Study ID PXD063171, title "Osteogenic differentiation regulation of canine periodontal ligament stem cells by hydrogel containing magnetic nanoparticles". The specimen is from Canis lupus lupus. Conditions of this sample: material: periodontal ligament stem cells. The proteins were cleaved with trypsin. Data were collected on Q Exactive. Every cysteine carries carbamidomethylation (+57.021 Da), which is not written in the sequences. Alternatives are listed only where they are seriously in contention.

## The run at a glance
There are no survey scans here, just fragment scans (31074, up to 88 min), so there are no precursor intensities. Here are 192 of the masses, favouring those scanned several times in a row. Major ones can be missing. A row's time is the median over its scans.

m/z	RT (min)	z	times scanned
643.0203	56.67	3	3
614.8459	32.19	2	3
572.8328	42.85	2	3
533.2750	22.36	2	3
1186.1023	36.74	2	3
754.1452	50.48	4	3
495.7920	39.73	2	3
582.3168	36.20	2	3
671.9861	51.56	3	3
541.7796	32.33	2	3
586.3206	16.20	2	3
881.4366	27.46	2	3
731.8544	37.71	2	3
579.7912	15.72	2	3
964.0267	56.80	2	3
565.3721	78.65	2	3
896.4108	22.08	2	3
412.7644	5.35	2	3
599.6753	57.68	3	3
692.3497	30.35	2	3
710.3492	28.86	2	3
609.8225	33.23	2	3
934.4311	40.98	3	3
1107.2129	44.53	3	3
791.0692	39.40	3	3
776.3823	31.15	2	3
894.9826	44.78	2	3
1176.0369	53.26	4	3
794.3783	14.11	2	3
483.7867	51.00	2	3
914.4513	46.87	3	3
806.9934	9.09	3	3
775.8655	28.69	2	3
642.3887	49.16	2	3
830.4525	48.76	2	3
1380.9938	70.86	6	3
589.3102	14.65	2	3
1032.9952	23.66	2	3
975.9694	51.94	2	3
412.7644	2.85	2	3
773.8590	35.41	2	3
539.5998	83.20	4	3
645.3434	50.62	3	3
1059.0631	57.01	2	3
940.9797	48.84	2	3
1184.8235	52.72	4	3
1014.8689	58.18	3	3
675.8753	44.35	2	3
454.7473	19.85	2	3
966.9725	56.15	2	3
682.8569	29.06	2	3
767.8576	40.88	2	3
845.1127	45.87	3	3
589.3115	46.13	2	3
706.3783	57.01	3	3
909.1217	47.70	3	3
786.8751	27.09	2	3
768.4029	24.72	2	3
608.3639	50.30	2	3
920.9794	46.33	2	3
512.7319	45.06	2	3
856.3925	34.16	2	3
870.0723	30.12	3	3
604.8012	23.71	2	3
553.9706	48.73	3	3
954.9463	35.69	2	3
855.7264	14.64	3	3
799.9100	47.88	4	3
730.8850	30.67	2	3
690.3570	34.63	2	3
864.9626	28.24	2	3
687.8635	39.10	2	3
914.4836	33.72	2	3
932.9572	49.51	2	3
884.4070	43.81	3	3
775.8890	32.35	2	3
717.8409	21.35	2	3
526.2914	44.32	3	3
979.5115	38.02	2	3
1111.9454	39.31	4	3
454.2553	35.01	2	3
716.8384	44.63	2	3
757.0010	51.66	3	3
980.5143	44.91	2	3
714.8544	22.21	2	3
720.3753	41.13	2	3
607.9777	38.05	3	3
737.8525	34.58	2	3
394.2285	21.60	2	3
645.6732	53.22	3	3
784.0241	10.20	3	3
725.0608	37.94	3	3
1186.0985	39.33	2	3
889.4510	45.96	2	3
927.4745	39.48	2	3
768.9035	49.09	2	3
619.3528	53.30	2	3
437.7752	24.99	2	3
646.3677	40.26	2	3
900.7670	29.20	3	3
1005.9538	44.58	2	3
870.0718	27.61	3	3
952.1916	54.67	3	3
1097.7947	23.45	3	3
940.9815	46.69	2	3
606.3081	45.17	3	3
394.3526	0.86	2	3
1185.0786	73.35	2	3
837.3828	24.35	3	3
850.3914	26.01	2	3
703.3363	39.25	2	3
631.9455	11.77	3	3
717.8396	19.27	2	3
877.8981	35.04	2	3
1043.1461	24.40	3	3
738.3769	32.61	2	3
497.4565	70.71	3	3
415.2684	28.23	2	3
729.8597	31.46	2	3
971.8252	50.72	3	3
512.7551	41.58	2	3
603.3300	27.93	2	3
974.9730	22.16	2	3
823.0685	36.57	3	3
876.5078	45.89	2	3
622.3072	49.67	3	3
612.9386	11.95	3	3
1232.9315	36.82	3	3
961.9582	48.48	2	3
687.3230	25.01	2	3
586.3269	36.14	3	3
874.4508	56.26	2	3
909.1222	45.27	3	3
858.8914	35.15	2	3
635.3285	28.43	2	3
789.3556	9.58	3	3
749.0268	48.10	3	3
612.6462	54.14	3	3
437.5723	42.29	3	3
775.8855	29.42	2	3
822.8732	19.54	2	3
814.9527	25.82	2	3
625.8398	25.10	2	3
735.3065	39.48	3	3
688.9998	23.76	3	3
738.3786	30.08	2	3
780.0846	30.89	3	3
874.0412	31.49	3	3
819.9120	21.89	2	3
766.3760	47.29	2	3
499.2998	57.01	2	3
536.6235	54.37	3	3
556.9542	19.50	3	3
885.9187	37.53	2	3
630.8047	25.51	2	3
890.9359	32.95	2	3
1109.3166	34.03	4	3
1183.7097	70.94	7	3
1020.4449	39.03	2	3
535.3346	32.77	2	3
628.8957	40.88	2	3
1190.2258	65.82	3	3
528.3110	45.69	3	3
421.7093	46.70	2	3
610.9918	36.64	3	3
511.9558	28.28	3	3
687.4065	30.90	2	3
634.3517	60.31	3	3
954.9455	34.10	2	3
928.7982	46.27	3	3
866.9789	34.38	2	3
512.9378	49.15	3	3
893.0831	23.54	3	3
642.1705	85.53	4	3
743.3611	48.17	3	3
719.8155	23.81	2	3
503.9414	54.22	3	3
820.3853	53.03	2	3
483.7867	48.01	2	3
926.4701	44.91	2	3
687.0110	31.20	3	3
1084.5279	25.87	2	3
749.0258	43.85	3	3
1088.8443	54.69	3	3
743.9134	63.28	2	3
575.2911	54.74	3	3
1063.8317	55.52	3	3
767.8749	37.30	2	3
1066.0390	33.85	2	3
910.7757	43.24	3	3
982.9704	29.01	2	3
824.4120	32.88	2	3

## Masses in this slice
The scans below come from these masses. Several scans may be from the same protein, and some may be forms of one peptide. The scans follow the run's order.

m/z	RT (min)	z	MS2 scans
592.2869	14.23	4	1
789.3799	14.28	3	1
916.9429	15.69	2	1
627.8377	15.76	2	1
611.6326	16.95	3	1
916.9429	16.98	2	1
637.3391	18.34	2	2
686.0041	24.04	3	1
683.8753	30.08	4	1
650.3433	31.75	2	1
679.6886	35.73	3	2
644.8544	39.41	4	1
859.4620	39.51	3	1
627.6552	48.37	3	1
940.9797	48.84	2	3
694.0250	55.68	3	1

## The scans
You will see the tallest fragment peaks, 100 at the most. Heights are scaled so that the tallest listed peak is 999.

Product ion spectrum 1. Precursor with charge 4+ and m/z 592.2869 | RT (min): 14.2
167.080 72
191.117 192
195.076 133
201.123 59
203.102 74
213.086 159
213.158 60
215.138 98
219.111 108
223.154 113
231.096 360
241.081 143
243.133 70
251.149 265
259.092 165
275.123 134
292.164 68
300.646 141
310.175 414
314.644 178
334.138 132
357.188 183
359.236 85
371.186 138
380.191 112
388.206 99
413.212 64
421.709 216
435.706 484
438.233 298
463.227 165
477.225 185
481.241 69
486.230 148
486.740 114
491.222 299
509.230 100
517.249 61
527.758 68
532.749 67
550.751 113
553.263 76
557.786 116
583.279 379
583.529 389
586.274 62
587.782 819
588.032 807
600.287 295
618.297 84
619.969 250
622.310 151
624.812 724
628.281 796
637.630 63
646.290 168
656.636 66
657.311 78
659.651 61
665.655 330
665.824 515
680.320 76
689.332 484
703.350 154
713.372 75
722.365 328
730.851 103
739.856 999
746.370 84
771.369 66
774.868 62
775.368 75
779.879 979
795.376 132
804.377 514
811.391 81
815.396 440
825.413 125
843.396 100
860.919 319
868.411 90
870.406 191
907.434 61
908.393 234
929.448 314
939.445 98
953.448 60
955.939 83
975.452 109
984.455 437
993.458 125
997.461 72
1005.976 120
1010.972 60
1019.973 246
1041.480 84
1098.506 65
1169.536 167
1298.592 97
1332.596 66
Peak labels:
| m/z | ion |
|---|---|
| 215.14 | internal EL-CO |
| 223.15 | internal LH-CO |
| 231.10 | a2 |
| 241.08 | b2-H2O |
| 243.13 | internal EL |
| 251.15 | internal LH |
| 259.09 | b2 |
| 275.12 | internal HH |
| 292.16 | y2-H2O |
| 310.18 | y2 |
| 314.64 | b5-H2O^2+ |
| 371.19 | b6-H2O^2+ |
| 380.19 | b6^2+ |
| 388.21 | internal LHH |
| 435.71 | b7-H2O^2+ |
| 438.23 | y4 |
| 481.24 | a4 |
| 486.23 | b8-H2O^2+ |
| 491.22 | b4-H2O |
| 509.23 | b4 |
| 517.25 | internal ELHH |
| 532.75 | y9^2+ |
| 550.75 | b9-H2O^2+ |
| 553.26 | y5 |
| 586.27 | b10-H2O^2+ |
| 587.78 | prec-H2O^4+ |
| 588.03 | prec-NH3^4+ |
| 618.30 | a5 |
| 619.97 | y16^3+ |
| 624.81 | y11^2+ |
| 628.28 | b5-H2O |
| 646.29 | b5 |
| 665.66 | y17^3+ |
| 689.33 | y12^2+ |
| 703.35 | y18^3+ |
| 730.85 | y13-H2O^2+ |
| 739.86 | y13^2+ |
| 746.37 | y19^3+ |
| 795.38 | y14-H2O^2+ |
| 804.38 | y14^2+ |
| 860.92 | y15^2+ |
| 870.41 | b7-H2O |
| 907.43 | b15^2+ |
| 908.39 | y8 |
| 929.45 | y16^2+ |
| 955.94 | b16-H2O^2+ |
| 984.46 | b17-H2O^2+ |
| 993.46 | b17^2+ |
| 1019.97 | b18-H2O^2+ |
Top candidate: EELHHLETEALRPEEDGAYK - confident, 99%
Protein: Cytoskeleton associated protein 4 (A0A8C0QFJ2)

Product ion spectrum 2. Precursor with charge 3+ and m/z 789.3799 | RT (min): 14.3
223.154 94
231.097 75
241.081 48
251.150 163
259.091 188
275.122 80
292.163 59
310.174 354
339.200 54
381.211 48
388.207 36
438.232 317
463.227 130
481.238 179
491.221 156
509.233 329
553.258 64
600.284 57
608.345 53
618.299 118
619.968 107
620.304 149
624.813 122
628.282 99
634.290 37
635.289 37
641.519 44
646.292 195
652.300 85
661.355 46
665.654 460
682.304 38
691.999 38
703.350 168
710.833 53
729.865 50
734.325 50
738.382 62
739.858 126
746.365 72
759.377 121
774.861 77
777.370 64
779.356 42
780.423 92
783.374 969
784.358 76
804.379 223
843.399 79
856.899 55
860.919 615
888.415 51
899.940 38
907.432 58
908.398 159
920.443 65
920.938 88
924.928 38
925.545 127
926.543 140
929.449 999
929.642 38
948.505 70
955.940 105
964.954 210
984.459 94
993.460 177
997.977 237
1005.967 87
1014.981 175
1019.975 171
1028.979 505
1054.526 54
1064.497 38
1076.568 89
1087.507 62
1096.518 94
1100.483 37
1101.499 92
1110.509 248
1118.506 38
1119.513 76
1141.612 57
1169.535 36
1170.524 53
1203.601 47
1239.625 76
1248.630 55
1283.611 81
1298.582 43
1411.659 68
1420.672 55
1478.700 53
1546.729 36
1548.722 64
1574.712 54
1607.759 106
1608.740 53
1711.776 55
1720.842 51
The same neutral mass as scan 1, in a different charge state and at about the same time. Shared peaks include that scan's y11^2+, y13^2+, y14^2+, y15^2+, y16^2+, y17^3+, y18^3+ and y19^3+.
Peak labels:
| m/z | ion |
|---|---|
| 223.15 | internal LH-CO |
| 231.10 | a2 |
| 241.08 | b2-H2O |
| 251.15 | internal LH |
| 259.09 | b2 |
| 275.12 | internal HH |
| 292.16 | y2-H2O |
| 310.17 | y2 |
| 381.21 | y3 |
| 388.21 | internal LHH |
| 438.23 | y4 |
| 481.24 | a4 |
| 491.22 | b4-H2O |
| 509.23 | b4 |
| 553.26 | y5 |
| 618.30 | a5 |
| 624.81 | y11^2+ |
| 628.28 | b5-H2O |
| 646.29 | b5 |
| 665.65 | y17^3+ |
| 682.30 | y6 |
| 703.35 | y18^3+ |
| 729.87 | b12^2+ |
| 739.86 | y13^2+ |
| 746.37 | y19^3+ |
| 759.38 | b6 |
| 783.37 | prec-H2O^3+ |
| 804.38 | y14^2+ |
| 860.92 | y15^2+ |
| 888.42 | b7 |
| 907.43 | b15^2+ |
| 908.40 | y8 |
| 920.44 | y16-H2O^2+ |
| 920.94 | y16-NH3^2+ |
| 929.45 | y16^2+ |
| 955.94 | b16-H2O^2+ |
| 964.95 | b16^2+ |
| 984.46 | b17-H2O^2+ |
| 993.46 | b17^2+ |
| 997.98 | y17^2+ |
| 1019.98 | b18-H2O^2+ |
| 1028.98 | b18^2+ |
| 1054.53 | y18^2+ |
| 1064.50 | y9 |
| 1100.48 | b9-H2O |
| 1101.50 | b19-H2O^2+ |
| 1110.51 | b19^2+ |
| 1118.51 | b9 |
| 1248.63 | y11 |
| 1478.70 | y13 |
| 1607.76 | y14 |
| 1720.84 | y15 |
Top candidate: EELHHLETEALRPEEDGAYK - confident, 99%
Protein: Cytoskeleton associated protein 4 (A0A8C0QFJ2)

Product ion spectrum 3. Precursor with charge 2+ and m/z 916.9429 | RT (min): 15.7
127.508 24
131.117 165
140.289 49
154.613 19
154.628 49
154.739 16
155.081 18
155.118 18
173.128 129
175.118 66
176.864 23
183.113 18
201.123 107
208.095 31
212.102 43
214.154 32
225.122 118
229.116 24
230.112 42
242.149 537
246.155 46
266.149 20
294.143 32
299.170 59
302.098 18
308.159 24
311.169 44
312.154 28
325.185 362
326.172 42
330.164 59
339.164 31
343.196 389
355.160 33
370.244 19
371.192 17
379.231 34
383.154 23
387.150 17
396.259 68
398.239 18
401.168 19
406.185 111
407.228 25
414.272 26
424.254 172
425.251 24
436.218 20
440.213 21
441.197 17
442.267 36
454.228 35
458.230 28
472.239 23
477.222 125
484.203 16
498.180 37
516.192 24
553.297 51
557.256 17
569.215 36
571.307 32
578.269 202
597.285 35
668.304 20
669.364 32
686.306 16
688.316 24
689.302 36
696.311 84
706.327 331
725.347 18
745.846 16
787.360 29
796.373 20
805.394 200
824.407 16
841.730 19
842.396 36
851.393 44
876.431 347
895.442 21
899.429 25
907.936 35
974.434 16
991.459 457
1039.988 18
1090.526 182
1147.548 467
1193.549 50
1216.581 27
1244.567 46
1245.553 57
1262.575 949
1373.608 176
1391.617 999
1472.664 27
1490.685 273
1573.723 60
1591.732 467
Peak labels:
| m/z | ion |
|---|---|
| 173.13 | internal TV-CO |
| 175.12 | y1 |
| 183.11 | internal TV-H2O |
| 201.12 | internal TV |
| 212.10 | internal QT-H2O |
| 214.15 | a2 |
| 225.12 | b2-NH3 |
| 229.12 | internal VE |
| 230.11 | internal QT |
| 242.15 | b2 |
| 246.16 | y2 |
| 299.17 | internal AVQ |
| 302.10 | internal EDG |
| 312.15 | internal TVE-H2O |
| 325.19 | b3-H2O |
| 326.17 | b3-NH3 |
| 330.16 | internal TVE |
| 343.20 | b3 |
| 387.15 | internal DGVD |
| 401.17 | internal VEDG |
| 406.19 | y3 |
| 414.27 | a4 |
| 424.25 | b4-H2O |
| 442.27 | b4 |
| 477.22 | y4 |
| 553.30 | b5-H2O |
| 571.31 | b5 |
| 578.27 | y5 |
| 688.32 | y6-H2O |
| 689.30 | y6-NH3 |
| 696.31 | y13^2+ |
| 706.33 | y6 |
| 725.35 | b7-H2O |
| 745.85 | y14^2+ |
| 787.36 | y15-H2O^2+ |
| 796.37 | y15^2+ |
| 805.39 | y7 |
| 824.41 | b8-H2O |
| 851.39 | y16-H2O^2+ |
| 876.43 | y8 |
| 907.94 | prec-H2O^2+ |
| 974.43 | y9-NH3 |
| 991.46 | y9 |
| 1090.53 | y10 |
| 1147.55 | y11 |
| 1244.57 | y12-H2O |
| 1245.55 | y12-NH3 |
| 1262.58 | y12 |
| 1373.61 | y13-H2O |
| 1391.62 | y13 |
| 1472.66 | y14-H2O |
| 1490.69 | y14 |
| 1573.72 | y15-H2O |
| 1591.73 | y15 |
Top candidate: LQTVEDGVDAVQTACAR - confident, 99%
Protein: Cytoskeleton associated protein 4 (A0A8C0QFJ2)

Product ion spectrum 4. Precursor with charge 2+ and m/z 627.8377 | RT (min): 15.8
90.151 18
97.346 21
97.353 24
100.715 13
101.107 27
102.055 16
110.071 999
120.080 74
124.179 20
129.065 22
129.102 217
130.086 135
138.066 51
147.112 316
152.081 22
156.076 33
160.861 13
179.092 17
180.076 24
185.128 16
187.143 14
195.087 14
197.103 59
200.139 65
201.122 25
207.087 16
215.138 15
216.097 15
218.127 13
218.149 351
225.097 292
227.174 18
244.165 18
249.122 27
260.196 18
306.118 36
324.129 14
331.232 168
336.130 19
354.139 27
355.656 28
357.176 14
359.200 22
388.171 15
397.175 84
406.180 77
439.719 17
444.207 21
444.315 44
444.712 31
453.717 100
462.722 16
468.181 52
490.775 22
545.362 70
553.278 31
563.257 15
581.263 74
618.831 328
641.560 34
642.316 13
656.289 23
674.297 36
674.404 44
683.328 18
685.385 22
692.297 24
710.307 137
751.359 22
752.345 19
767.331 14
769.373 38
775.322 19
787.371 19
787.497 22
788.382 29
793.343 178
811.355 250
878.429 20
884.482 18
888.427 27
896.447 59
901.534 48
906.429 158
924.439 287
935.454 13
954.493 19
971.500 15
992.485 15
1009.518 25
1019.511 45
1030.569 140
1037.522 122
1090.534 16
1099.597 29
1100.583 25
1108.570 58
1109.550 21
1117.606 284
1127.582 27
Peak labels:
| m/z | ion |
|---|---|
| 101.11 | imm K |
| 102.06 | imm E |
| 110.07 | imm H |
| 129.10 | y1-H2O |
| 130.09 | y1-NH3 |
| 147.11 | y1 |
| 185.13 | internal LA |
| 187.14 | internal TL-CO |
| 197.10 | a2 |
| 200.14 | y2-H2O |
| 201.12 | y2-NH3 |
| 207.09 | b2-H2O |
| 215.14 | internal TL |
| 218.15 | y2 |
| 225.10 | b2 |
| 227.17 | internal LL |
| 331.23 | y3 |
| 336.13 | b3-H2O |
| 354.14 | b3 |
| 355.66 | b6^2+ |
| 357.18 | internal ENL |
| 397.18 | b7-H2O^2+ |
| 406.18 | b7^2+ |
| 444.21 | internal SENL |
| 444.32 | y4 |
| 453.72 | b8-H2O^2+ |
| 462.72 | b8^2+ |
| 468.18 | b4 |
| 545.36 | y5 |
| 563.26 | b5-H2O |
| 581.26 | b5 |
| 618.83 | prec-H2O^2+ |
| 674.40 | y6 |
| 692.30 | b6-H2O |
| 710.31 | b6 |
| 787.50 | y7 |
| 793.34 | b7-H2O |
| 811.36 | b7 |
| 896.45 | a8 |
| 901.53 | y8 |
| 906.43 | b8-H2O |
| 924.44 | b8 |
| 1019.51 | b9-H2O |
| 1030.57 | y9 |
| 1037.52 | b9 |
| 1099.60 | y10-H2O |
| 1100.58 | y10-NH3 |
| 1108.57 | b10 |
| 1117.61 | y10 |
Top candidate: HSENLETLLAK - confident, 99%
Protein: Cytoskeleton associated protein 4 (A0A8C0QFJ2)

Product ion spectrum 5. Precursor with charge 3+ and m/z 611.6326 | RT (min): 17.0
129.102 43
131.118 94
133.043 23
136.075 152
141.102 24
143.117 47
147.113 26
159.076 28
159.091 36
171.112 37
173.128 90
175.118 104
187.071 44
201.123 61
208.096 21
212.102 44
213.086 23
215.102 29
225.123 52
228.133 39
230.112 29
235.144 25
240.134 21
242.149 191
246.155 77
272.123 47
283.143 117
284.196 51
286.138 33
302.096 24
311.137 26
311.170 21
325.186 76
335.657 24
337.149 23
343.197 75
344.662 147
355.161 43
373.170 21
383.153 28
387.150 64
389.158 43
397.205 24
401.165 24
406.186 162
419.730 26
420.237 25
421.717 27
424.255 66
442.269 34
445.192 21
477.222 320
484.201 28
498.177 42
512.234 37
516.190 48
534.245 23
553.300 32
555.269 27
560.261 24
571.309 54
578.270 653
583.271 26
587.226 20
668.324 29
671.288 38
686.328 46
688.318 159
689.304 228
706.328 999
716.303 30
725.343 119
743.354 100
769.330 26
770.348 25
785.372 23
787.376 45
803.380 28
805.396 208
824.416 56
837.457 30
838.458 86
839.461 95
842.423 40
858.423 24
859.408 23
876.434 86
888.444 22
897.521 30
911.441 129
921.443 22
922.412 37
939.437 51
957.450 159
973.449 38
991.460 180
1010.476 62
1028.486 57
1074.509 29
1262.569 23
Same neutral mass as scan 3, in a different charge state. The peaks in common include scan 3's y3, y4, y5, y6, y7, y8, y9 and y12.
Peak labels:
| m/z | ion |
|---|---|
| 133.04 | imm C(cam) |
| 143.12 | internal AV-CO |
| 159.08 | internal DA-CO |
| 171.11 | internal AV |
| 173.13 | internal TV-CO |
| 175.12 | y1 |
| 187.07 | internal DA |
| 201.12 | internal TV |
| 212.10 | internal QT-H2O |
| 215.10 | internal VD |
| 225.12 | b2-NH3 |
| 228.13 | internal VQ |
| 230.11 | internal QT |
| 242.15 | b2 |
| 246.16 | y2 |
| 272.12 | internal DGV |
| 286.14 | internal VDA |
| 302.10 | internal EDG |
| 325.19 | b3-H2O |
| 343.20 | b3 |
| 344.66 | y6-H2O^2+ |
| 387.15 | internal DGVD |
| 389.16 | y3-NH3 |
| 401.17 | internal VEDG |
| 406.19 | y3 |
| 424.26 | b4-H2O |
| 442.27 | b4 |
| 445.19 | internal TVED |
| 477.22 | y4 |
| 553.30 | b5-H2O |
| 560.26 | y5-H2O |
| 571.31 | b5 |
| 578.27 | y5 |
| 668.32 | b6-H2O |
| 686.33 | b6 |
| 688.32 | y6-H2O |
| 689.30 | y6-NH3 |
| 706.33 | y6 |
| 725.34 | b7-H2O |
| 743.35 | b7 |
| 805.40 | y7 |
| 824.42 | b8-H2O |
| 842.42 | b8 |
| 858.42 | y8-H2O |
| 859.41 | y8-NH3 |
| 876.43 | y8 |
| 939.44 | b9-H2O |
| 957.45 | b9 |
| 973.45 | y9-H2O |
| 991.46 | y9 |
| 1010.48 | b10-H2O |
| 1028.49 | b10 |
| 1262.57 | y12 |
Top candidate: LQTVEDGVDAVQTACAR - confident, 99%
Protein: Cytoskeleton associated protein 4 (A0A8C0QFJ2)
Likely interfering peptide: FYSVNVDYSK/2 at m/z 611.29, with y1 147.11, b2 311.14, y3 397.21, y4 512.23, y8 911.44, y9 1074.51

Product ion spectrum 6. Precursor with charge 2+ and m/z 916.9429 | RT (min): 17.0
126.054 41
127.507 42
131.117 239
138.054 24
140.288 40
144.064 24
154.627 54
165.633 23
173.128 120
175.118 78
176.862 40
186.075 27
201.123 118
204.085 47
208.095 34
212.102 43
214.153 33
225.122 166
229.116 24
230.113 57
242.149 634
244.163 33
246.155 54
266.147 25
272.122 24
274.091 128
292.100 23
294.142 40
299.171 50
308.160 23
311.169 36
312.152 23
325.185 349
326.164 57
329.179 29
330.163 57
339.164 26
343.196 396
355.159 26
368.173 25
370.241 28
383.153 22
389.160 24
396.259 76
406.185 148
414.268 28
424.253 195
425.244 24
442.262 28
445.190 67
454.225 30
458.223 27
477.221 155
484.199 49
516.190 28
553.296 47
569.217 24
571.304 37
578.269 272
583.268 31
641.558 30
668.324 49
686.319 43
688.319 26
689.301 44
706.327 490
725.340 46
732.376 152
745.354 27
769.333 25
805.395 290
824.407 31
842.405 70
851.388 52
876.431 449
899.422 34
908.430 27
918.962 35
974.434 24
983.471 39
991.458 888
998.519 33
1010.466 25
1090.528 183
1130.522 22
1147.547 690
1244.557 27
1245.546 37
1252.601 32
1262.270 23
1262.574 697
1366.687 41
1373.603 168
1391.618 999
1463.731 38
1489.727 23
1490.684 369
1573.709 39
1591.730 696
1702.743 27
Same precursor as scan 3. Shared peaks include that scan's y8, y9, y10, y11, y12, y13, y14 and y15.
Peak labels:
| m/z | ion |
|---|---|
| 173.13 | internal TV-CO |
| 175.12 | y1 |
| 201.12 | internal TV |
| 212.10 | internal QT-H2O |
| 214.15 | a2 |
| 225.12 | b2-NH3 |
| 229.12 | internal VE |
| 230.11 | internal QT |
| 242.15 | b2 |
| 246.16 | y2 |
| 272.12 | internal DGV |
| 299.17 | internal AVQ |
| 311.17 | internal QTV-H2O |
| 312.15 | internal TVE-H2O |
| 325.19 | b3-H2O |
| 329.18 | internal QTV |
| 330.16 | internal TVE |
| 343.20 | b3 |
| 389.16 | y3-NH3 |
| 406.19 | y3 |
| 414.27 | a4 |
| 424.25 | b4-H2O |
| 442.26 | b4 |
| 445.19 | internal TVED |
| 458.22 | internal QTVE |
| 477.22 | y4 |
| 553.30 | b5-H2O |
| 571.30 | b5 |
| 578.27 | y5 |
| 668.32 | b6-H2O |
| 688.32 | y6-H2O |
| 689.30 | y6-NH3 |
| 706.33 | y6 |
| 725.34 | b7-H2O |
| 805.40 | y7 |
| 824.41 | b8-H2O |
| 851.39 | y16-H2O^2+ |
| 876.43 | y8 |
| 908.43 | prec-NH3^2+ |
| 974.43 | y9-NH3 |
| 991.46 | y9 |
| 1010.47 | b10-H2O |
| 1090.53 | y10 |
| 1130.52 | y11-NH3 |
| 1147.55 | y11 |
| 1244.56 | y12-H2O |
| 1245.55 | y12-NH3 |
| 1262.57 | y12 |
| 1373.60 | y13-H2O |
| 1391.62 | y13 |
| 1490.68 | y14 |
| 1573.71 | y15-H2O |
| 1591.73 | y15 |
Top candidate: LQTVEDGVDAVQTACAR - confident, 99%
Protein: Cytoskeleton associated protein 4 (A0A8C0QFJ2)

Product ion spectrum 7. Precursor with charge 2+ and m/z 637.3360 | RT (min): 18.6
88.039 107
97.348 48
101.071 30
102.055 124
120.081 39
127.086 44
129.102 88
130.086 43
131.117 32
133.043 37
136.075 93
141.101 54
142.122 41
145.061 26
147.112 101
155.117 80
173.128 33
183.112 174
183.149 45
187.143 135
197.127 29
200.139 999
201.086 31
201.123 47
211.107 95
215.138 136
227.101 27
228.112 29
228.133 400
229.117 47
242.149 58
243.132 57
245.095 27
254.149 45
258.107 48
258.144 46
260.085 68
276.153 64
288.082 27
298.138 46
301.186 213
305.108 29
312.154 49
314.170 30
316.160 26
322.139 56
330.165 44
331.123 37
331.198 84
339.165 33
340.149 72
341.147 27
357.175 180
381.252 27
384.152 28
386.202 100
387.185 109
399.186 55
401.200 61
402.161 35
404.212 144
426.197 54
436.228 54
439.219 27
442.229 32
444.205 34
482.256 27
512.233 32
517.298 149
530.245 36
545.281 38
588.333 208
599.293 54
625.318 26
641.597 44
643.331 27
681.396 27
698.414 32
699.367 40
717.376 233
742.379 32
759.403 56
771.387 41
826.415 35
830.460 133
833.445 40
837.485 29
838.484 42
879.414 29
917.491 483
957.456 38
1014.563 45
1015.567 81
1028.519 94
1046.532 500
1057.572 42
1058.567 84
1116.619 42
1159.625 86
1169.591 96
Peak labels:
| m/z | ion |
|---|---|
| 101.07 | imm Q |
| 102.06 | imm E |
| 129.10 | y1-H2O |
| 130.09 | y1-NH3 |
| 147.11 | y1 |
| 173.13 | internal SL-CO |
| 183.11 | internal SL-H2O |
| 200.14 | a2 |
| 201.09 | internal EA |
| 201.12 | internal SL |
| 211.11 | b2-NH3 |
| 215.14 | internal LE-CO |
| 228.13 | b2 |
| 242.15 | internal LQ |
| 243.13 | internal LE |
| 258.11 | internal QE |
| 258.14 | y2-H2O |
| 276.15 | y2 |
| 312.15 | internal LES-H2O |
| 314.17 | internal LEA |
| 330.17 | internal LES |
| 339.17 | b3-H2O |
| 340.15 | b3-NH3 |
| 357.18 | b3 |
| 386.20 | y3-H2O |
| 387.19 | y3-NH3 |
| 401.20 | internal SLEA |
| 404.21 | y3 |
| 426.20 | b4-H2O |
| 442.23 | internal EALQ |
| 444.21 | b4 |
| 517.30 | y4 |
| 588.33 | y5 |
| 699.37 | y6-H2O |
| 717.38 | y6 |
| 830.46 | y7 |
| 917.49 | y8 |
| 1028.52 | y9-H2O |
| 1046.53 | y9 |
| 1159.63 | y10 |
Top candidate: NLESLEALQEK - confident, 99%
Protein: Cytoskeleton associated protein 4 (A0A8C0QFJ2)

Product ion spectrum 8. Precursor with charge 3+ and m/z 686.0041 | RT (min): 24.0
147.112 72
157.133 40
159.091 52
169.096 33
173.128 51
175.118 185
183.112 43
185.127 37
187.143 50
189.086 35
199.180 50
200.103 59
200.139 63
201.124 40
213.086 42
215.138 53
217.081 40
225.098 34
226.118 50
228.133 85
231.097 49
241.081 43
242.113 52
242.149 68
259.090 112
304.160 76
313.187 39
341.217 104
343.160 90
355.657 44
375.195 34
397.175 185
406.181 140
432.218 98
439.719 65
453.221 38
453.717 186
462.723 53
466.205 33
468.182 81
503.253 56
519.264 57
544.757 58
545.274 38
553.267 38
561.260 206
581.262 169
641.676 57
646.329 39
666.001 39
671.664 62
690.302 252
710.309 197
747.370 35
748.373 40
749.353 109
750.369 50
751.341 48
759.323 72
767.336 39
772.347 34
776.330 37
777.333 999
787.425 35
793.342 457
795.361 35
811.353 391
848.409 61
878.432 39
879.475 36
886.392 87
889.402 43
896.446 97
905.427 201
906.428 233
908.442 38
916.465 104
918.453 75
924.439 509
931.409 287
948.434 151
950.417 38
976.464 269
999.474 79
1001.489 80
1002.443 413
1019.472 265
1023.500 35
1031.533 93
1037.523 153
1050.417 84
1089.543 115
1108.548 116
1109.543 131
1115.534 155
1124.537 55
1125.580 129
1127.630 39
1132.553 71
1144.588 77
Relative to scan 4, the neutral mass is about 801.33 Da heavier. The peaks in common include scan 4's b6, b6^2+, b7, b7^2+, b8, b8^2+, b9 and b10. Moved by the same mass: scan 4's y1 to 948.43 (y7 here), y2 to 1019.47 (y8 here), y3 to 1132.55 (y9 here).
Peak labels:
| m/z | ion |
|---|---|
| 157.13 | internal LA-CO |
| 175.12 | y1 |
| 185.13 | internal LA |
| 187.14 | internal TL-CO |
| 189.09 | internal SE-CO |
| 200.14 | internal NL-CO |
| 213.09 | internal ET-H2O |
| 215.14 | internal TL |
| 217.08 | internal SE |
| 225.10 | b2 |
| 228.13 | internal NL |
| 231.10 | internal ET |
| 241.08 | internal EE-H2O |
| 259.09 | internal EE |
| 304.16 | y2 |
| 355.66 | b6^2+ |
| 397.18 | b7-H2O^2+ |
| 406.18 | b7^2+ |
| 432.22 | y3 |
| 453.72 | b8-H2O^2+ |
| 462.72 | b8^2+ |
| 466.21 | y7-NH3^2+ |
| 468.18 | b4 |
| 519.26 | b9^2+ |
| 553.27 | a5 |
| 561.26 | y4 |
| 581.26 | b5 |
| 690.30 | y5 |
| 710.31 | b6 |
| 748.37 | b13^2+ |
| 759.32 | y6-H2O |
| 777.33 | y6 |
| 793.34 | b7-H2O |
| 811.35 | b7 |
| 896.45 | a8 |
| 906.43 | b8-H2O |
| 924.44 | b8 |
| 931.41 | y7-NH3 |
| 948.43 | y7 |
| 1002.44 | y8-NH3 |
| 1019.47 | y8 |
| 1037.52 | b9 |
| 1108.55 | b10 |
| 1109.54 | b10 iso1 |
| 1115.53 | y9-NH3 |
| 1132.55 | y9 |
Top candidate: HSENLETLLAK[+43.0058]SEEQER - probable, 90%
Protein: Cytoskeleton associated protein 4 (A0A8C0QFJ2)

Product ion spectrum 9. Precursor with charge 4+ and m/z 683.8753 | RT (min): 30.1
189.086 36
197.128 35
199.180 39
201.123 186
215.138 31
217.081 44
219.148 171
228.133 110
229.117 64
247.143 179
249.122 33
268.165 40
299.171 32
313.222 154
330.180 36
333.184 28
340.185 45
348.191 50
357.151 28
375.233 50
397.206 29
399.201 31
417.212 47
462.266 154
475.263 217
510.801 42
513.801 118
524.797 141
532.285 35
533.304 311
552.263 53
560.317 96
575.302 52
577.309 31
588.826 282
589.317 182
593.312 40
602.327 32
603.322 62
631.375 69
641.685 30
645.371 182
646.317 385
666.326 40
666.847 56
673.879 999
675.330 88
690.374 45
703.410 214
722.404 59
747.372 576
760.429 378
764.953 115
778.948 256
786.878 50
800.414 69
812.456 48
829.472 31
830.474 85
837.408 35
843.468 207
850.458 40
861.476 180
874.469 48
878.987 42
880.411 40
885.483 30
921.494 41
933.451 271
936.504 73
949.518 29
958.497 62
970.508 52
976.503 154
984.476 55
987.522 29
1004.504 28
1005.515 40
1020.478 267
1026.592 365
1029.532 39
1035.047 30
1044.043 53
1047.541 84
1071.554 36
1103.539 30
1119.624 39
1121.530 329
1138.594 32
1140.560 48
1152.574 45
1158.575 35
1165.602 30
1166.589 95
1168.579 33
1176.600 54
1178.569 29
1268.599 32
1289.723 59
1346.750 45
Peak labels:
| m/z | ion |
|---|---|
| 189.09 | internal ST |
| 197.13 | internal TL-H2O |
| 201.12 | internal TV |
| 215.14 | internal TL |
| 217.08 | internal DT |
| 228.13 | internal VAG |
| 268.17 | internal LGP |
| 299.17 | internal AGLG |
| 340.19 | internal PLE |
| 375.23 | y3 |
| 397.21 | internal GPLE |
| 462.27 | y4 |
| 475.26 | b8^2+ |
| 524.80 | b9^2+ |
| 533.30 | y5 |
| 560.32 | b10^2+ |
| 588.83 | b11^2+ |
| 645.37 | b12^2+ |
| 673.88 | b13^2+ |
| 703.41 | y7 |
| 722.40 | b14^2+ |
| 760.43 | y8 |
| 778.95 | b15^2+ |
| 812.46 | b7 |
| 843.47 | b16^2+ |
| 861.48 | y9 |
| 878.99 | b17^2+ |
| 936.50 | b18^2+ |
| 949.52 | b8 |
| 958.50 | y10-H2O |
| 976.50 | y10 |
| 1029.53 | y11-H2O |
| 1035.05 | b21-H2O^2+ |
| 1044.04 | b21^2+ |
| 1047.54 | y11 |
| 1119.62 | b10 |
| 1158.58 | y12-H2O |
| 1289.72 | b12 |
| 1346.75 | b13 |
Top candidate: RLATLQEHVAGLGPLEADTGGLASTVR - confident, 99%
Protein: Cytoskeleton associated protein 4 (A0A8C0QFJ2)

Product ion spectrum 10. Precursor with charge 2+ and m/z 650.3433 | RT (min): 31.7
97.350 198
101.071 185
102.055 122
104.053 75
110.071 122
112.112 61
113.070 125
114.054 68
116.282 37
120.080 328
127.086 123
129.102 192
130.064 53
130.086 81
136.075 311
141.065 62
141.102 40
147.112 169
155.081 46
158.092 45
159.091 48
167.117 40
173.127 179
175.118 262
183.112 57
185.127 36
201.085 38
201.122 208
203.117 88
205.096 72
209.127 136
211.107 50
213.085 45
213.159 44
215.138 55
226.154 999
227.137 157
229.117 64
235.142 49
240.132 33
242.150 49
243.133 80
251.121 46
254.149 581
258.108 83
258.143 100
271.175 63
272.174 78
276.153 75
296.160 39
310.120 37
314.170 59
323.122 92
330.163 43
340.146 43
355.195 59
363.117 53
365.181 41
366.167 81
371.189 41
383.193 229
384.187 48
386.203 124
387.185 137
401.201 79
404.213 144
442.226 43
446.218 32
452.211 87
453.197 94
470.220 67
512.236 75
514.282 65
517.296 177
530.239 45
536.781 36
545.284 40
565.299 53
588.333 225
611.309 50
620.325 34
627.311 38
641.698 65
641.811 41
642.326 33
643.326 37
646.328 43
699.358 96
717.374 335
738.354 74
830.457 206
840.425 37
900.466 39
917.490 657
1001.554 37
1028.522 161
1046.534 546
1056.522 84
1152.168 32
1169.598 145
Compared with scan 7, the neutral mass is about 26.01 Da heavier. The peaks in common include scan 7's y2, y3, y4, y5, y6, y7, y8 and y9. Moved by the same mass: scan 7's b2 to 254.15, b3 to 383.19, b4 to 470.22.
Peak labels:
| m/z | ion |
|---|---|
| 101.07 | imm Q |
| 102.06 | imm E |
| 113.07 | a1 |
| 129.10 | y1-H2O |
| 130.09 | y1-NH3 |
| 141.07 | b1 |
| 147.11 | y1 |
| 173.13 | internal SL-CO |
| 183.11 | internal SL-H2O |
| 185.13 | internal AL |
| 201.09 | internal EA |
| 201.12 | internal SL |
| 215.14 | internal LE-CO |
| 226.15 | a2 |
| 242.15 | internal LQ |
| 243.13 | internal LE |
| 254.15 | b2 |
| 258.11 | internal QE |
| 258.14 | y2-H2O |
| 276.15 | y2 |
| 296.16 | internal LEA-H2O |
| 314.17 | internal LEA |
| 330.16 | internal LES |
| 355.20 | a3 |
| 365.18 | b3-H2O |
| 366.17 | b3-NH3 |
| 371.19 | internal LQE |
| 383.19 | b3 |
| 386.20 | y3-H2O |
| 387.19 | y3-NH3 |
| 401.20 | internal SLEA |
| 404.21 | y3 |
| 442.23 | a4 |
| 452.21 | b4-H2O |
| 453.20 | b4-NH3 |
| 470.22 | b4 |
| 517.30 | y4 |
| 565.30 | b5-H2O |
| 588.33 | y5 |
| 699.36 | y6-H2O |
| 717.37 | y6 |
| 830.46 | y7 |
| 900.47 | y8-NH3 |
| 917.49 | y8 |
| 1028.52 | y9-H2O |
| 1046.53 | y9 |
Top candidate: [+26.0157]-NLESLEALQEK - probable, 85%
Protein: Cytoskeleton associated protein 4 (A0A8C0QFJ2)

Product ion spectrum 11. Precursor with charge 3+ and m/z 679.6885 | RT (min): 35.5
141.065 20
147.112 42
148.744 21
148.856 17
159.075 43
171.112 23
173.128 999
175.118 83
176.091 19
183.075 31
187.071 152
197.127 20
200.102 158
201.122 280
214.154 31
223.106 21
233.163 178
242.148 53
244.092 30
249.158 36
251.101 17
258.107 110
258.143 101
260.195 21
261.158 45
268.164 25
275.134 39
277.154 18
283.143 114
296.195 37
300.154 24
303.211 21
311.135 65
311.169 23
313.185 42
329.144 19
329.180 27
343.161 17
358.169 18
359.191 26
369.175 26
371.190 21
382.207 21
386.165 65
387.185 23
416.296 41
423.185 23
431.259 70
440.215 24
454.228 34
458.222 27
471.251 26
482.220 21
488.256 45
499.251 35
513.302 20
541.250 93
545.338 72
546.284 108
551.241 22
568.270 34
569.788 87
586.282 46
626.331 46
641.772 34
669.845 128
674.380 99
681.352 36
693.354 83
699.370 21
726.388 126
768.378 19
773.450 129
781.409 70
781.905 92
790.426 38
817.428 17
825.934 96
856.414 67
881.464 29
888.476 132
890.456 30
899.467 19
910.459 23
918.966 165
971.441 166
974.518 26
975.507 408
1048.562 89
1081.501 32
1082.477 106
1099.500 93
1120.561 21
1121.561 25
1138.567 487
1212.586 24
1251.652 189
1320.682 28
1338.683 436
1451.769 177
Peak labels:
| m/z | ion |
|---|---|
| 159.08 | internal GE-CO |
| 171.11 | internal LG |
| 173.13 | a2 |
| 175.12 | y1 |
| 187.07 | internal GE |
| 200.10 | internal AQ |
| 201.12 | b2 |
| 214.15 | internal QL-CO |
| 223.11 | internal YS-CO |
| 242.15 | internal QL |
| 249.16 | internal LY-CO |
| 251.10 | internal YS |
| 258.11 | internal GEA |
| 258.14 | b3 |
| 277.15 | internal LY |
| 300.15 | internal LGE |
| 303.21 | y2 |
| 311.14 | internal EAQ-H2O |
| 313.19 | internal AQL |
| 329.14 | internal EAQ |
| 329.18 | y5-NH3^2+ |
| 359.19 | a4 |
| 369.18 | b4-H2O |
| 371.19 | internal LGEA |
| 386.17 | internal GEAQ |
| 387.19 | b4 |
| 416.30 | y3 |
| 440.22 | b5-H2O |
| 458.22 | b5 |
| 488.26 | y8^2+ |
| 545.34 | y4 |
| 568.27 | b6-H2O |
| 569.79 | y9^2+ |
| 586.28 | b6 |
| 626.33 | y10^2+ |
| 669.85 | y11^2+ |
| 674.38 | y5 |
| 681.35 | b7-H2O |
| 699.37 | b7 |
| 726.39 | y12^2+ |
| 768.38 | b8-H2O |
| 773.45 | y6 |
| 781.41 | y13-H2O^2+ |
| 781.91 | y13-NH3^2+ |
| 817.43 | y14-NH3^2+ |
| 825.93 | y14^2+ |
| 881.46 | b9-H2O |
| 888.48 | y7 |
| 890.46 | y15^2+ |
| 910.46 | y16-NH3^2+ |
| 918.97 | y16^2+ |
| 975.51 | y8 |
| 1120.56 | y9-H2O |
| 1121.56 | y9-H2O iso1 |
| 1138.57 | y9 |
| 1251.65 | y10 |
| 1320.68 | y11-H2O |
| 1338.68 | y11 |
| 1451.77 | y12 |
Top candidate: SLGEAQLSLYSDVEELKR - confident, 99%
Protein: Cytoskeleton associated protein 4 (A0A8C0QFJ2)
Likely interfering peptide: FLQDYFDGNLK/2 at m/z 680.33, with y1 147.11, y2 260.20, b2 261.16, y4 431.26, y5 546.28, y6 693.35, y7 856.41, y8 971.44, y9 1099.50, y10 1212.59

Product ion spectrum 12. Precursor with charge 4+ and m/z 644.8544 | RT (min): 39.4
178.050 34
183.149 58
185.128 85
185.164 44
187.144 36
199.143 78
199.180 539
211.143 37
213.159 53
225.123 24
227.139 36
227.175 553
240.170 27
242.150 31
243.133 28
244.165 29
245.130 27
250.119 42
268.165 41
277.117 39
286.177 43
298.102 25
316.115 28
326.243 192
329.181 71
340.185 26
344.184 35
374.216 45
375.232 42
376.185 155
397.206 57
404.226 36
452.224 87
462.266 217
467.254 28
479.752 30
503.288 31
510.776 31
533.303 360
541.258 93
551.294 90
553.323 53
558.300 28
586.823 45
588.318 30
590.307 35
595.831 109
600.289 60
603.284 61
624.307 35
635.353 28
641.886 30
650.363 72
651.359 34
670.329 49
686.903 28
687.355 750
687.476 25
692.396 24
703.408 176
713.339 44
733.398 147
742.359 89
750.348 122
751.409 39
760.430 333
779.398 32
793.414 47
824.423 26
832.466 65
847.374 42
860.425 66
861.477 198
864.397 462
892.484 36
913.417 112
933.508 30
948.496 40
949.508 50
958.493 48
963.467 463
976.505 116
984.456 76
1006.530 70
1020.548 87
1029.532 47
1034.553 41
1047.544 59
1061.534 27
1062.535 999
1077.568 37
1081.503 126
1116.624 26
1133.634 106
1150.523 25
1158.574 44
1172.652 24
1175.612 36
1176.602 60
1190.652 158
Relative to scan 9, this peptide measures about 156.08 Da lighter. The peaks in common include scan 9's y3, y4, y5, y7, y8, y9, y10 and y11. Moved by the same mass, divided by the ion's charge: scan 9's b11^2+ to 510.78 (b10^2+ here), b12 to 1133.63 (b11 here), b13 to 1190.65 (b12 here), b13^2+ to 595.83 (b12^2+ here).
Peak labels:
| m/z | ion |
|---|---|
| 185.13 | b2 |
| 242.15 | internal AGL |
| 268.17 | b3-H2O |
| 286.18 | b3 |
| 298.10 | internal EAD-H2O |
| 316.12 | internal EAD |
| 329.18 | internal TGGL |
| 340.19 | internal PLE |
| 375.23 | y3 |
| 397.21 | internal GPLE |
| 462.27 | y4 |
| 479.75 | y10-H2O^2+ |
| 510.78 | b10^2+ |
| 533.30 | y5 |
| 586.82 | b12-H2O^2+ |
| 595.83 | b12^2+ |
| 635.35 | b13-H2O^2+ |
| 703.41 | y7 |
| 760.43 | y8 |
| 793.41 | b7 |
| 861.48 | y9 |
| 892.48 | b8 |
| 958.49 | y10-H2O |
| 976.51 | y10 |
| 1020.55 | b10 |
| 1029.53 | y11-H2O |
| 1047.54 | y11 |
| 1133.63 | b11 |
| 1158.57 | y12-H2O |
| 1172.65 | b12-H2O |
| 1190.65 | b12 |
Top candidate: LATLQEHVAGLGPLEADTGGLASTVR - probable, 90%
Protein: Cytoskeleton associated protein 4 (A0A8C0QFJ2)

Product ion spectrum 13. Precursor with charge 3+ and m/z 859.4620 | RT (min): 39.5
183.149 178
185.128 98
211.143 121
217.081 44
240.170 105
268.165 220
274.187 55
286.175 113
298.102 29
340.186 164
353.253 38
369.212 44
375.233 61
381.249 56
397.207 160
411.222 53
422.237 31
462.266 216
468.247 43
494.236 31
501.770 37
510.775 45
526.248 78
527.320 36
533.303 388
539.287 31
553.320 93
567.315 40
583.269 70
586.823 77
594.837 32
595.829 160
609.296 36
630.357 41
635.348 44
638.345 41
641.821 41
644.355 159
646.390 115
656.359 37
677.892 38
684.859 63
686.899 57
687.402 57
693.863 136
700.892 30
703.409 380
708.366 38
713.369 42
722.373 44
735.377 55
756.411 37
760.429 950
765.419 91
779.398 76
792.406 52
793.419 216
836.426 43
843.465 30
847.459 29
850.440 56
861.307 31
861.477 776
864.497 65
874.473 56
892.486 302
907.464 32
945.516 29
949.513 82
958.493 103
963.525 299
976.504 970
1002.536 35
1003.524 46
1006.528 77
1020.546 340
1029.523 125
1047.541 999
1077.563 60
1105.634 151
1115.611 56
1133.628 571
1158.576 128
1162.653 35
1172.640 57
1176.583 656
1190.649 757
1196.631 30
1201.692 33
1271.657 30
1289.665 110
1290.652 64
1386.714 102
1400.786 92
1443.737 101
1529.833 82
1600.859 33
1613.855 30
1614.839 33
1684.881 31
The same neutral mass as scan 12, at another charge and at about the same time. Recurring here: scan 12's y3, y4, y5, y7, y8, y9, y10 and y11.
Peak labels:
| m/z | ion |
|---|---|
| 183.15 | internal PL-CO |
| 185.13 | b2 |
| 211.14 | internal PL |
| 217.08 | internal DT |
| 268.17 | b3-H2O |
| 274.19 | y2 |
| 286.18 | b3 |
| 340.19 | internal PLE |
| 375.23 | y3 |
| 381.25 | b4-H2O |
| 397.21 | internal GPLE |
| 411.22 | internal PLEA |
| 422.24 | y9-H2O^2+ |
| 462.27 | y4 |
| 494.24 | internal QEHV |
| 501.77 | b10-H2O^2+ |
| 510.78 | b10^2+ |
| 526.25 | internal PLEAD |
| 527.32 | b5 |
| 533.30 | y5 |
| 567.32 | b11^2+ |
| 586.82 | b12-H2O^2+ |
| 595.83 | b12^2+ |
| 635.35 | b13-H2O^2+ |
| 638.35 | b6-H2O |
| 644.36 | b13^2+ |
| 646.39 | y6 |
| 656.36 | b6 |
| 684.86 | y14-H2O^2+ |
| 693.86 | y14^2+ |
| 700.89 | b14^2+ |
| 703.41 | y7 |
| 713.37 | y15-H2O^2+ |
| 722.37 | y15^2+ |
| 756.41 | b15-H2O^2+ |
| 760.43 | y8 |
| 765.42 | b15^2+ |
| 793.42 | b7 |
| 843.47 | y9-H2O |
| 861.48 | y9 |
| 864.50 | a8 |
| 874.47 | b8-H2O |
| 892.49 | b8 |
| 945.52 | b9-H2O |
| 958.49 | y10-H2O |
| 963.53 | b9 |
| 976.50 | y10 |
| 1002.54 | b10-H2O |
| 1003.52 | b10-NH3 |
| 1020.55 | b10 |
| 1029.52 | y11-H2O |
| 1047.54 | y11 |
| 1105.63 | a11 |
| 1115.61 | b11-H2O |
| 1133.63 | b11 |
| 1158.58 | y12-H2O |
| 1162.65 | a12 |
| 1172.64 | b12-H2O |
| 1176.58 | y12 |
| 1190.65 | b12 |
| 1196.63 | y24^2+ |
| 1271.66 | y13-H2O |
| 1289.67 | y13 |
| 1386.71 | y14 |
| 1400.79 | b14 |
| 1443.74 | y15 |
| 1529.83 | b15 |
| 1600.86 | b16 |
| 1613.86 | y17 |
| 1684.88 | y18 |
Top candidate: LATLQEHVAGLGPLEADTGGLASTVR - confident, 99%
Protein: Cytoskeleton associated protein 4 (A0A8C0QFJ2)

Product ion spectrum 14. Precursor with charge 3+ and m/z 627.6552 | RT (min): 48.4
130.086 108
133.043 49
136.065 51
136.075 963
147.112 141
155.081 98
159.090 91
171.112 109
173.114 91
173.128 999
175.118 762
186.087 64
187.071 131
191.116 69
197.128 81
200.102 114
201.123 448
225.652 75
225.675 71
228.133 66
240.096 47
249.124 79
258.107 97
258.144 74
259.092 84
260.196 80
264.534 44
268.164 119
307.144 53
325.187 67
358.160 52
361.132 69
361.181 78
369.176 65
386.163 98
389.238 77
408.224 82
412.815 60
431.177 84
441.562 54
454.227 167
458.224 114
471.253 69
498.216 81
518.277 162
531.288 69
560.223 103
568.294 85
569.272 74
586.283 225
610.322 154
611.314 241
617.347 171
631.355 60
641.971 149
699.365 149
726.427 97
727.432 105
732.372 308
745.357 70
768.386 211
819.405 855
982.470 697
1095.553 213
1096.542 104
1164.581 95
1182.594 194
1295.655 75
Compared with scan 11, this peptide measures about 156.10 Da lighter. Recurring here: that scan's b2, b3, b5, b6 and b7. Moved by the same mass: scan 11's y2 to 147.11 (y1 here), y3 to 260.20 (y2 here), y4 to 389.24 (y3 here), y5 to 518.28 (y4 here), y6 to 617.35 (y5 here).
Peak labels:
| m/z | ion |
|---|---|
| 130.09 | y1-NH3 |
| 136.08 | imm Y |
| 147.11 | y1 |
| 171.11 | internal LG |
| 173.13 | a2 |
| 187.07 | internal GE |
| 200.10 | internal AQ |
| 201.12 | b2 |
| 240.10 | internal GEA-H2O |
| 258.11 | internal GEA |
| 258.14 | b3 |
| 259.09 | internal EE |
| 260.20 | y2 |
| 358.16 | internal VEE |
| 369.18 | b4-H2O |
| 386.16 | internal GEAQ |
| 389.24 | y3 |
| 431.18 | internal SDVE |
| 458.22 | b5 |
| 518.28 | y4 |
| 586.28 | b6 |
| 617.35 | y5 |
| 699.37 | b7 |
| 732.37 | y6 |
| 768.39 | b8-H2O |
| 819.41 | y7 |
| 982.47 | y8 |
| 1095.55 | y9 |
| 1164.58 | y10-H2O |
| 1182.59 | y10 |
Top candidate: SLGEAQLSLYSDVEELK - confident, 99%
Protein: Cytoskeleton associated protein 4 (A0A8C0QFJ2)

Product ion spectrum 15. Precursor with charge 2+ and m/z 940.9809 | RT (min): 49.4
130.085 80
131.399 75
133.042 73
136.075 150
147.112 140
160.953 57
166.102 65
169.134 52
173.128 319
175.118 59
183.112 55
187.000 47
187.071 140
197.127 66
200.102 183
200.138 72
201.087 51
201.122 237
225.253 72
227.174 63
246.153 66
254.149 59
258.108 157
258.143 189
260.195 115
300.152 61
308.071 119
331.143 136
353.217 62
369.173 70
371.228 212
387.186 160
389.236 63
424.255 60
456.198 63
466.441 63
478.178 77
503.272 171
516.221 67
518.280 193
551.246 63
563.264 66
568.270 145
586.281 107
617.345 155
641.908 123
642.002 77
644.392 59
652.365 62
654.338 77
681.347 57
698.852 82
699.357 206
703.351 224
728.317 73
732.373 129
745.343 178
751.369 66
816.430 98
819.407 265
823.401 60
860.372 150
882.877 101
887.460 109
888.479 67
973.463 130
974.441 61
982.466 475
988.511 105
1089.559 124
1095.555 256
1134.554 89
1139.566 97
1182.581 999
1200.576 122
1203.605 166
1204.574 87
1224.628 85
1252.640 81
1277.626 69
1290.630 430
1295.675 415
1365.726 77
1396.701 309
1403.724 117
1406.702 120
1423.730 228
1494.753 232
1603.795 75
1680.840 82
Same neutral mass as scan 14, at another charge. Shared peaks include that scan's y3, y4, y5, y6, y7, y8, y9 and y10.
Peak labels:
| m/z | ion |
|---|---|
| 130.09 | y1-NH3 |
| 136.08 | imm Y |
| 147.11 | y1 |
| 173.13 | a2 |
| 183.11 | b2-H2O |
| 187.07 | internal GE |
| 200.10 | internal AQ |
| 201.09 | internal EA |
| 201.12 | b2 |
| 258.11 | internal GEA |
| 258.14 | b3 |
| 260.20 | y2 |
| 300.15 | internal LGE |
| 369.17 | b4-H2O |
| 371.23 | y3-H2O |
| 387.19 | b4 |
| 389.24 | y3 |
| 518.28 | y4 |
| 568.27 | b6-H2O |
| 586.28 | b6 |
| 617.35 | y5 |
| 681.35 | b7-H2O |
| 699.36 | b7 |
| 703.35 | y12-H2O^2+ |
| 732.37 | y6 |
| 819.41 | y7 |
| 982.47 | y8 |
| 1095.56 | y9 |
| 1182.58 | y10 |
| 1295.68 | y11 |
| 1406.70 | y12-NH3 |
| 1423.73 | y12 |
| 1494.75 | y13 |
| 1680.84 | y15 |
Top candidate: SLGEAQLSLYSDVEELK - confident, 99%
Protein: Cytoskeleton associated protein 4 (A0A8C0QFJ2)

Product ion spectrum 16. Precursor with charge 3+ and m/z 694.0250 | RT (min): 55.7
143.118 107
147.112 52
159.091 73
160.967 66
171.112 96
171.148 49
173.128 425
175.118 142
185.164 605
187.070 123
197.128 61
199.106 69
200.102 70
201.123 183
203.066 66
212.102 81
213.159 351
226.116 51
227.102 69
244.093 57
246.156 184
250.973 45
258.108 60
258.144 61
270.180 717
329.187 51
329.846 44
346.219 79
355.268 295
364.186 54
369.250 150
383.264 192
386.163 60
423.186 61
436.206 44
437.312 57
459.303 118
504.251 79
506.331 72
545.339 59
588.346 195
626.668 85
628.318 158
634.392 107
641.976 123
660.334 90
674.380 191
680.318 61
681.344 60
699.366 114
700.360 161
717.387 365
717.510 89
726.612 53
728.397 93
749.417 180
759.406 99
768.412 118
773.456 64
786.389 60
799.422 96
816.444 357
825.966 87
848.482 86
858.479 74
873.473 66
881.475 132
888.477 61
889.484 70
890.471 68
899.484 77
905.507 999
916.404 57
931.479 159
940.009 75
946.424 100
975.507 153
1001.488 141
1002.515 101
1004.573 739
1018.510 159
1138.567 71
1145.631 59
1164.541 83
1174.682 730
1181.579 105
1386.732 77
Against scan 11, this peptide measures about 43.01 Da heavier. Shared peaks include scan 11's b2, b3, b7 and y1. Shifted by that mass: that scan's y2 to 346.22, y3 to 459.30, y4 to 588.35, y5 to 717.39, y6 to 816.44.
Peak labels:
| m/z | ion |
|---|---|
| 173.13 | a2 |
| 175.12 | y1 |
| 201.12 | b2 |
| 258.11 | internal GEA |
| 258.14 | b3 |
| 346.22 | y2 |
| 364.19 | internal SLY |
| 386.16 | internal GEAQ |
| 459.30 | y3 |
| 588.35 | y4 |
| 681.34 | b7-H2O |
| 699.37 | b7 |
| 700.36 | y5-NH3 |
| 717.39 | y5 |
| 786.39 | b8 |
| 799.42 | y6-NH3 |
| 816.44 | y6 |
| 881.48 | b9-H2O |
| 899.48 | b9 |
| 931.48 | y7 |
| 1001.49 | y8-NH3 |
| 1018.51 | y8 |
| 1164.54 | y9-NH3 |
| 1181.58 | y9 |
Top candidate: SLGEAQLSLYSDVEELK[+43.0058]R - probable, 90%
Protein: Cytoskeleton associated protein 4 (A0A8C0QFJ2)

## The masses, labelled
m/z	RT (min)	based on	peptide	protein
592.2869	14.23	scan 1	EELHHLETEALRPEEDGAYK	Cytoskeleton associated protein 4 (A0A8C0QFJ2)
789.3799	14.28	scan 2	EELHHLETEALRPEEDGAYK	Cytoskeleton associated protein 4 (A0A8C0QFJ2)
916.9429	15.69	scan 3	LQTVEDGVDAVQTACAR	Cytoskeleton associated protein 4 (A0A8C0QFJ2)
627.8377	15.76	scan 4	HSENLETLLAK	Cytoskeleton associated protein 4 (A0A8C0QFJ2)
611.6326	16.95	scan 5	LQTVEDGVDAVQTACAR	Cytoskeleton associated protein 4 (A0A8C0QFJ2)
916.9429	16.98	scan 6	LQTVEDGVDAVQTACAR	Cytoskeleton associated protein 4 (A0A8C0QFJ2)
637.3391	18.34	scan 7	NLESLEALQEK	Cytoskeleton associated protein 4 (A0A8C0QFJ2)
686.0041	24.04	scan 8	HSENLETLLAK[+43.0058]SEEQER	Cytoskeleton associated protein 4 (A0A8C0QFJ2)
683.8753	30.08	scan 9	RLATLQEHVAGLGPLEADTGGLASTVR	Cytoskeleton associated protein 4 (A0A8C0QFJ2)
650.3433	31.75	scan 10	[+26.0157]-NLESLEALQEK	Cytoskeleton associated protein 4 (A0A8C0QFJ2)
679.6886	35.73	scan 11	SLGEAQLSLYSDVEELKR	Cytoskeleton associated protein 4 (A0A8C0QFJ2)
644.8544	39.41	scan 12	LATLQEHVAGLGPLEADTGGLASTVR	Cytoskeleton associated protein 4 (A0A8C0QFJ2)
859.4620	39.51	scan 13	LATLQEHVAGLGPLEADTGGLASTVR	Cytoskeleton associated protein 4 (A0A8C0QFJ2)
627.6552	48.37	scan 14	SLGEAQLSLYSDVEELK	Cytoskeleton associated protein 4 (A0A8C0QFJ2)
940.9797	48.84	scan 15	SLGEAQLSLYSDVEELK	Cytoskeleton associated protein 4 (A0A8C0QFJ2)
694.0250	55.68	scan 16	SLGEAQLSLYSDVEELK[+43.0058]R	Cytoskeleton associated protein 4 (A0A8C0QFJ2)

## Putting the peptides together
- Scans 1, 2, 3, 4, 5, 6, 7, 8, 9, 10, 11, 12, 13, 14, 15 and 16: 9 peptides of Cytoskeleton associated protein 4 (A0A8C0QFJ2). These scans cover residues 370-400 and 408-486 of its 596 residues.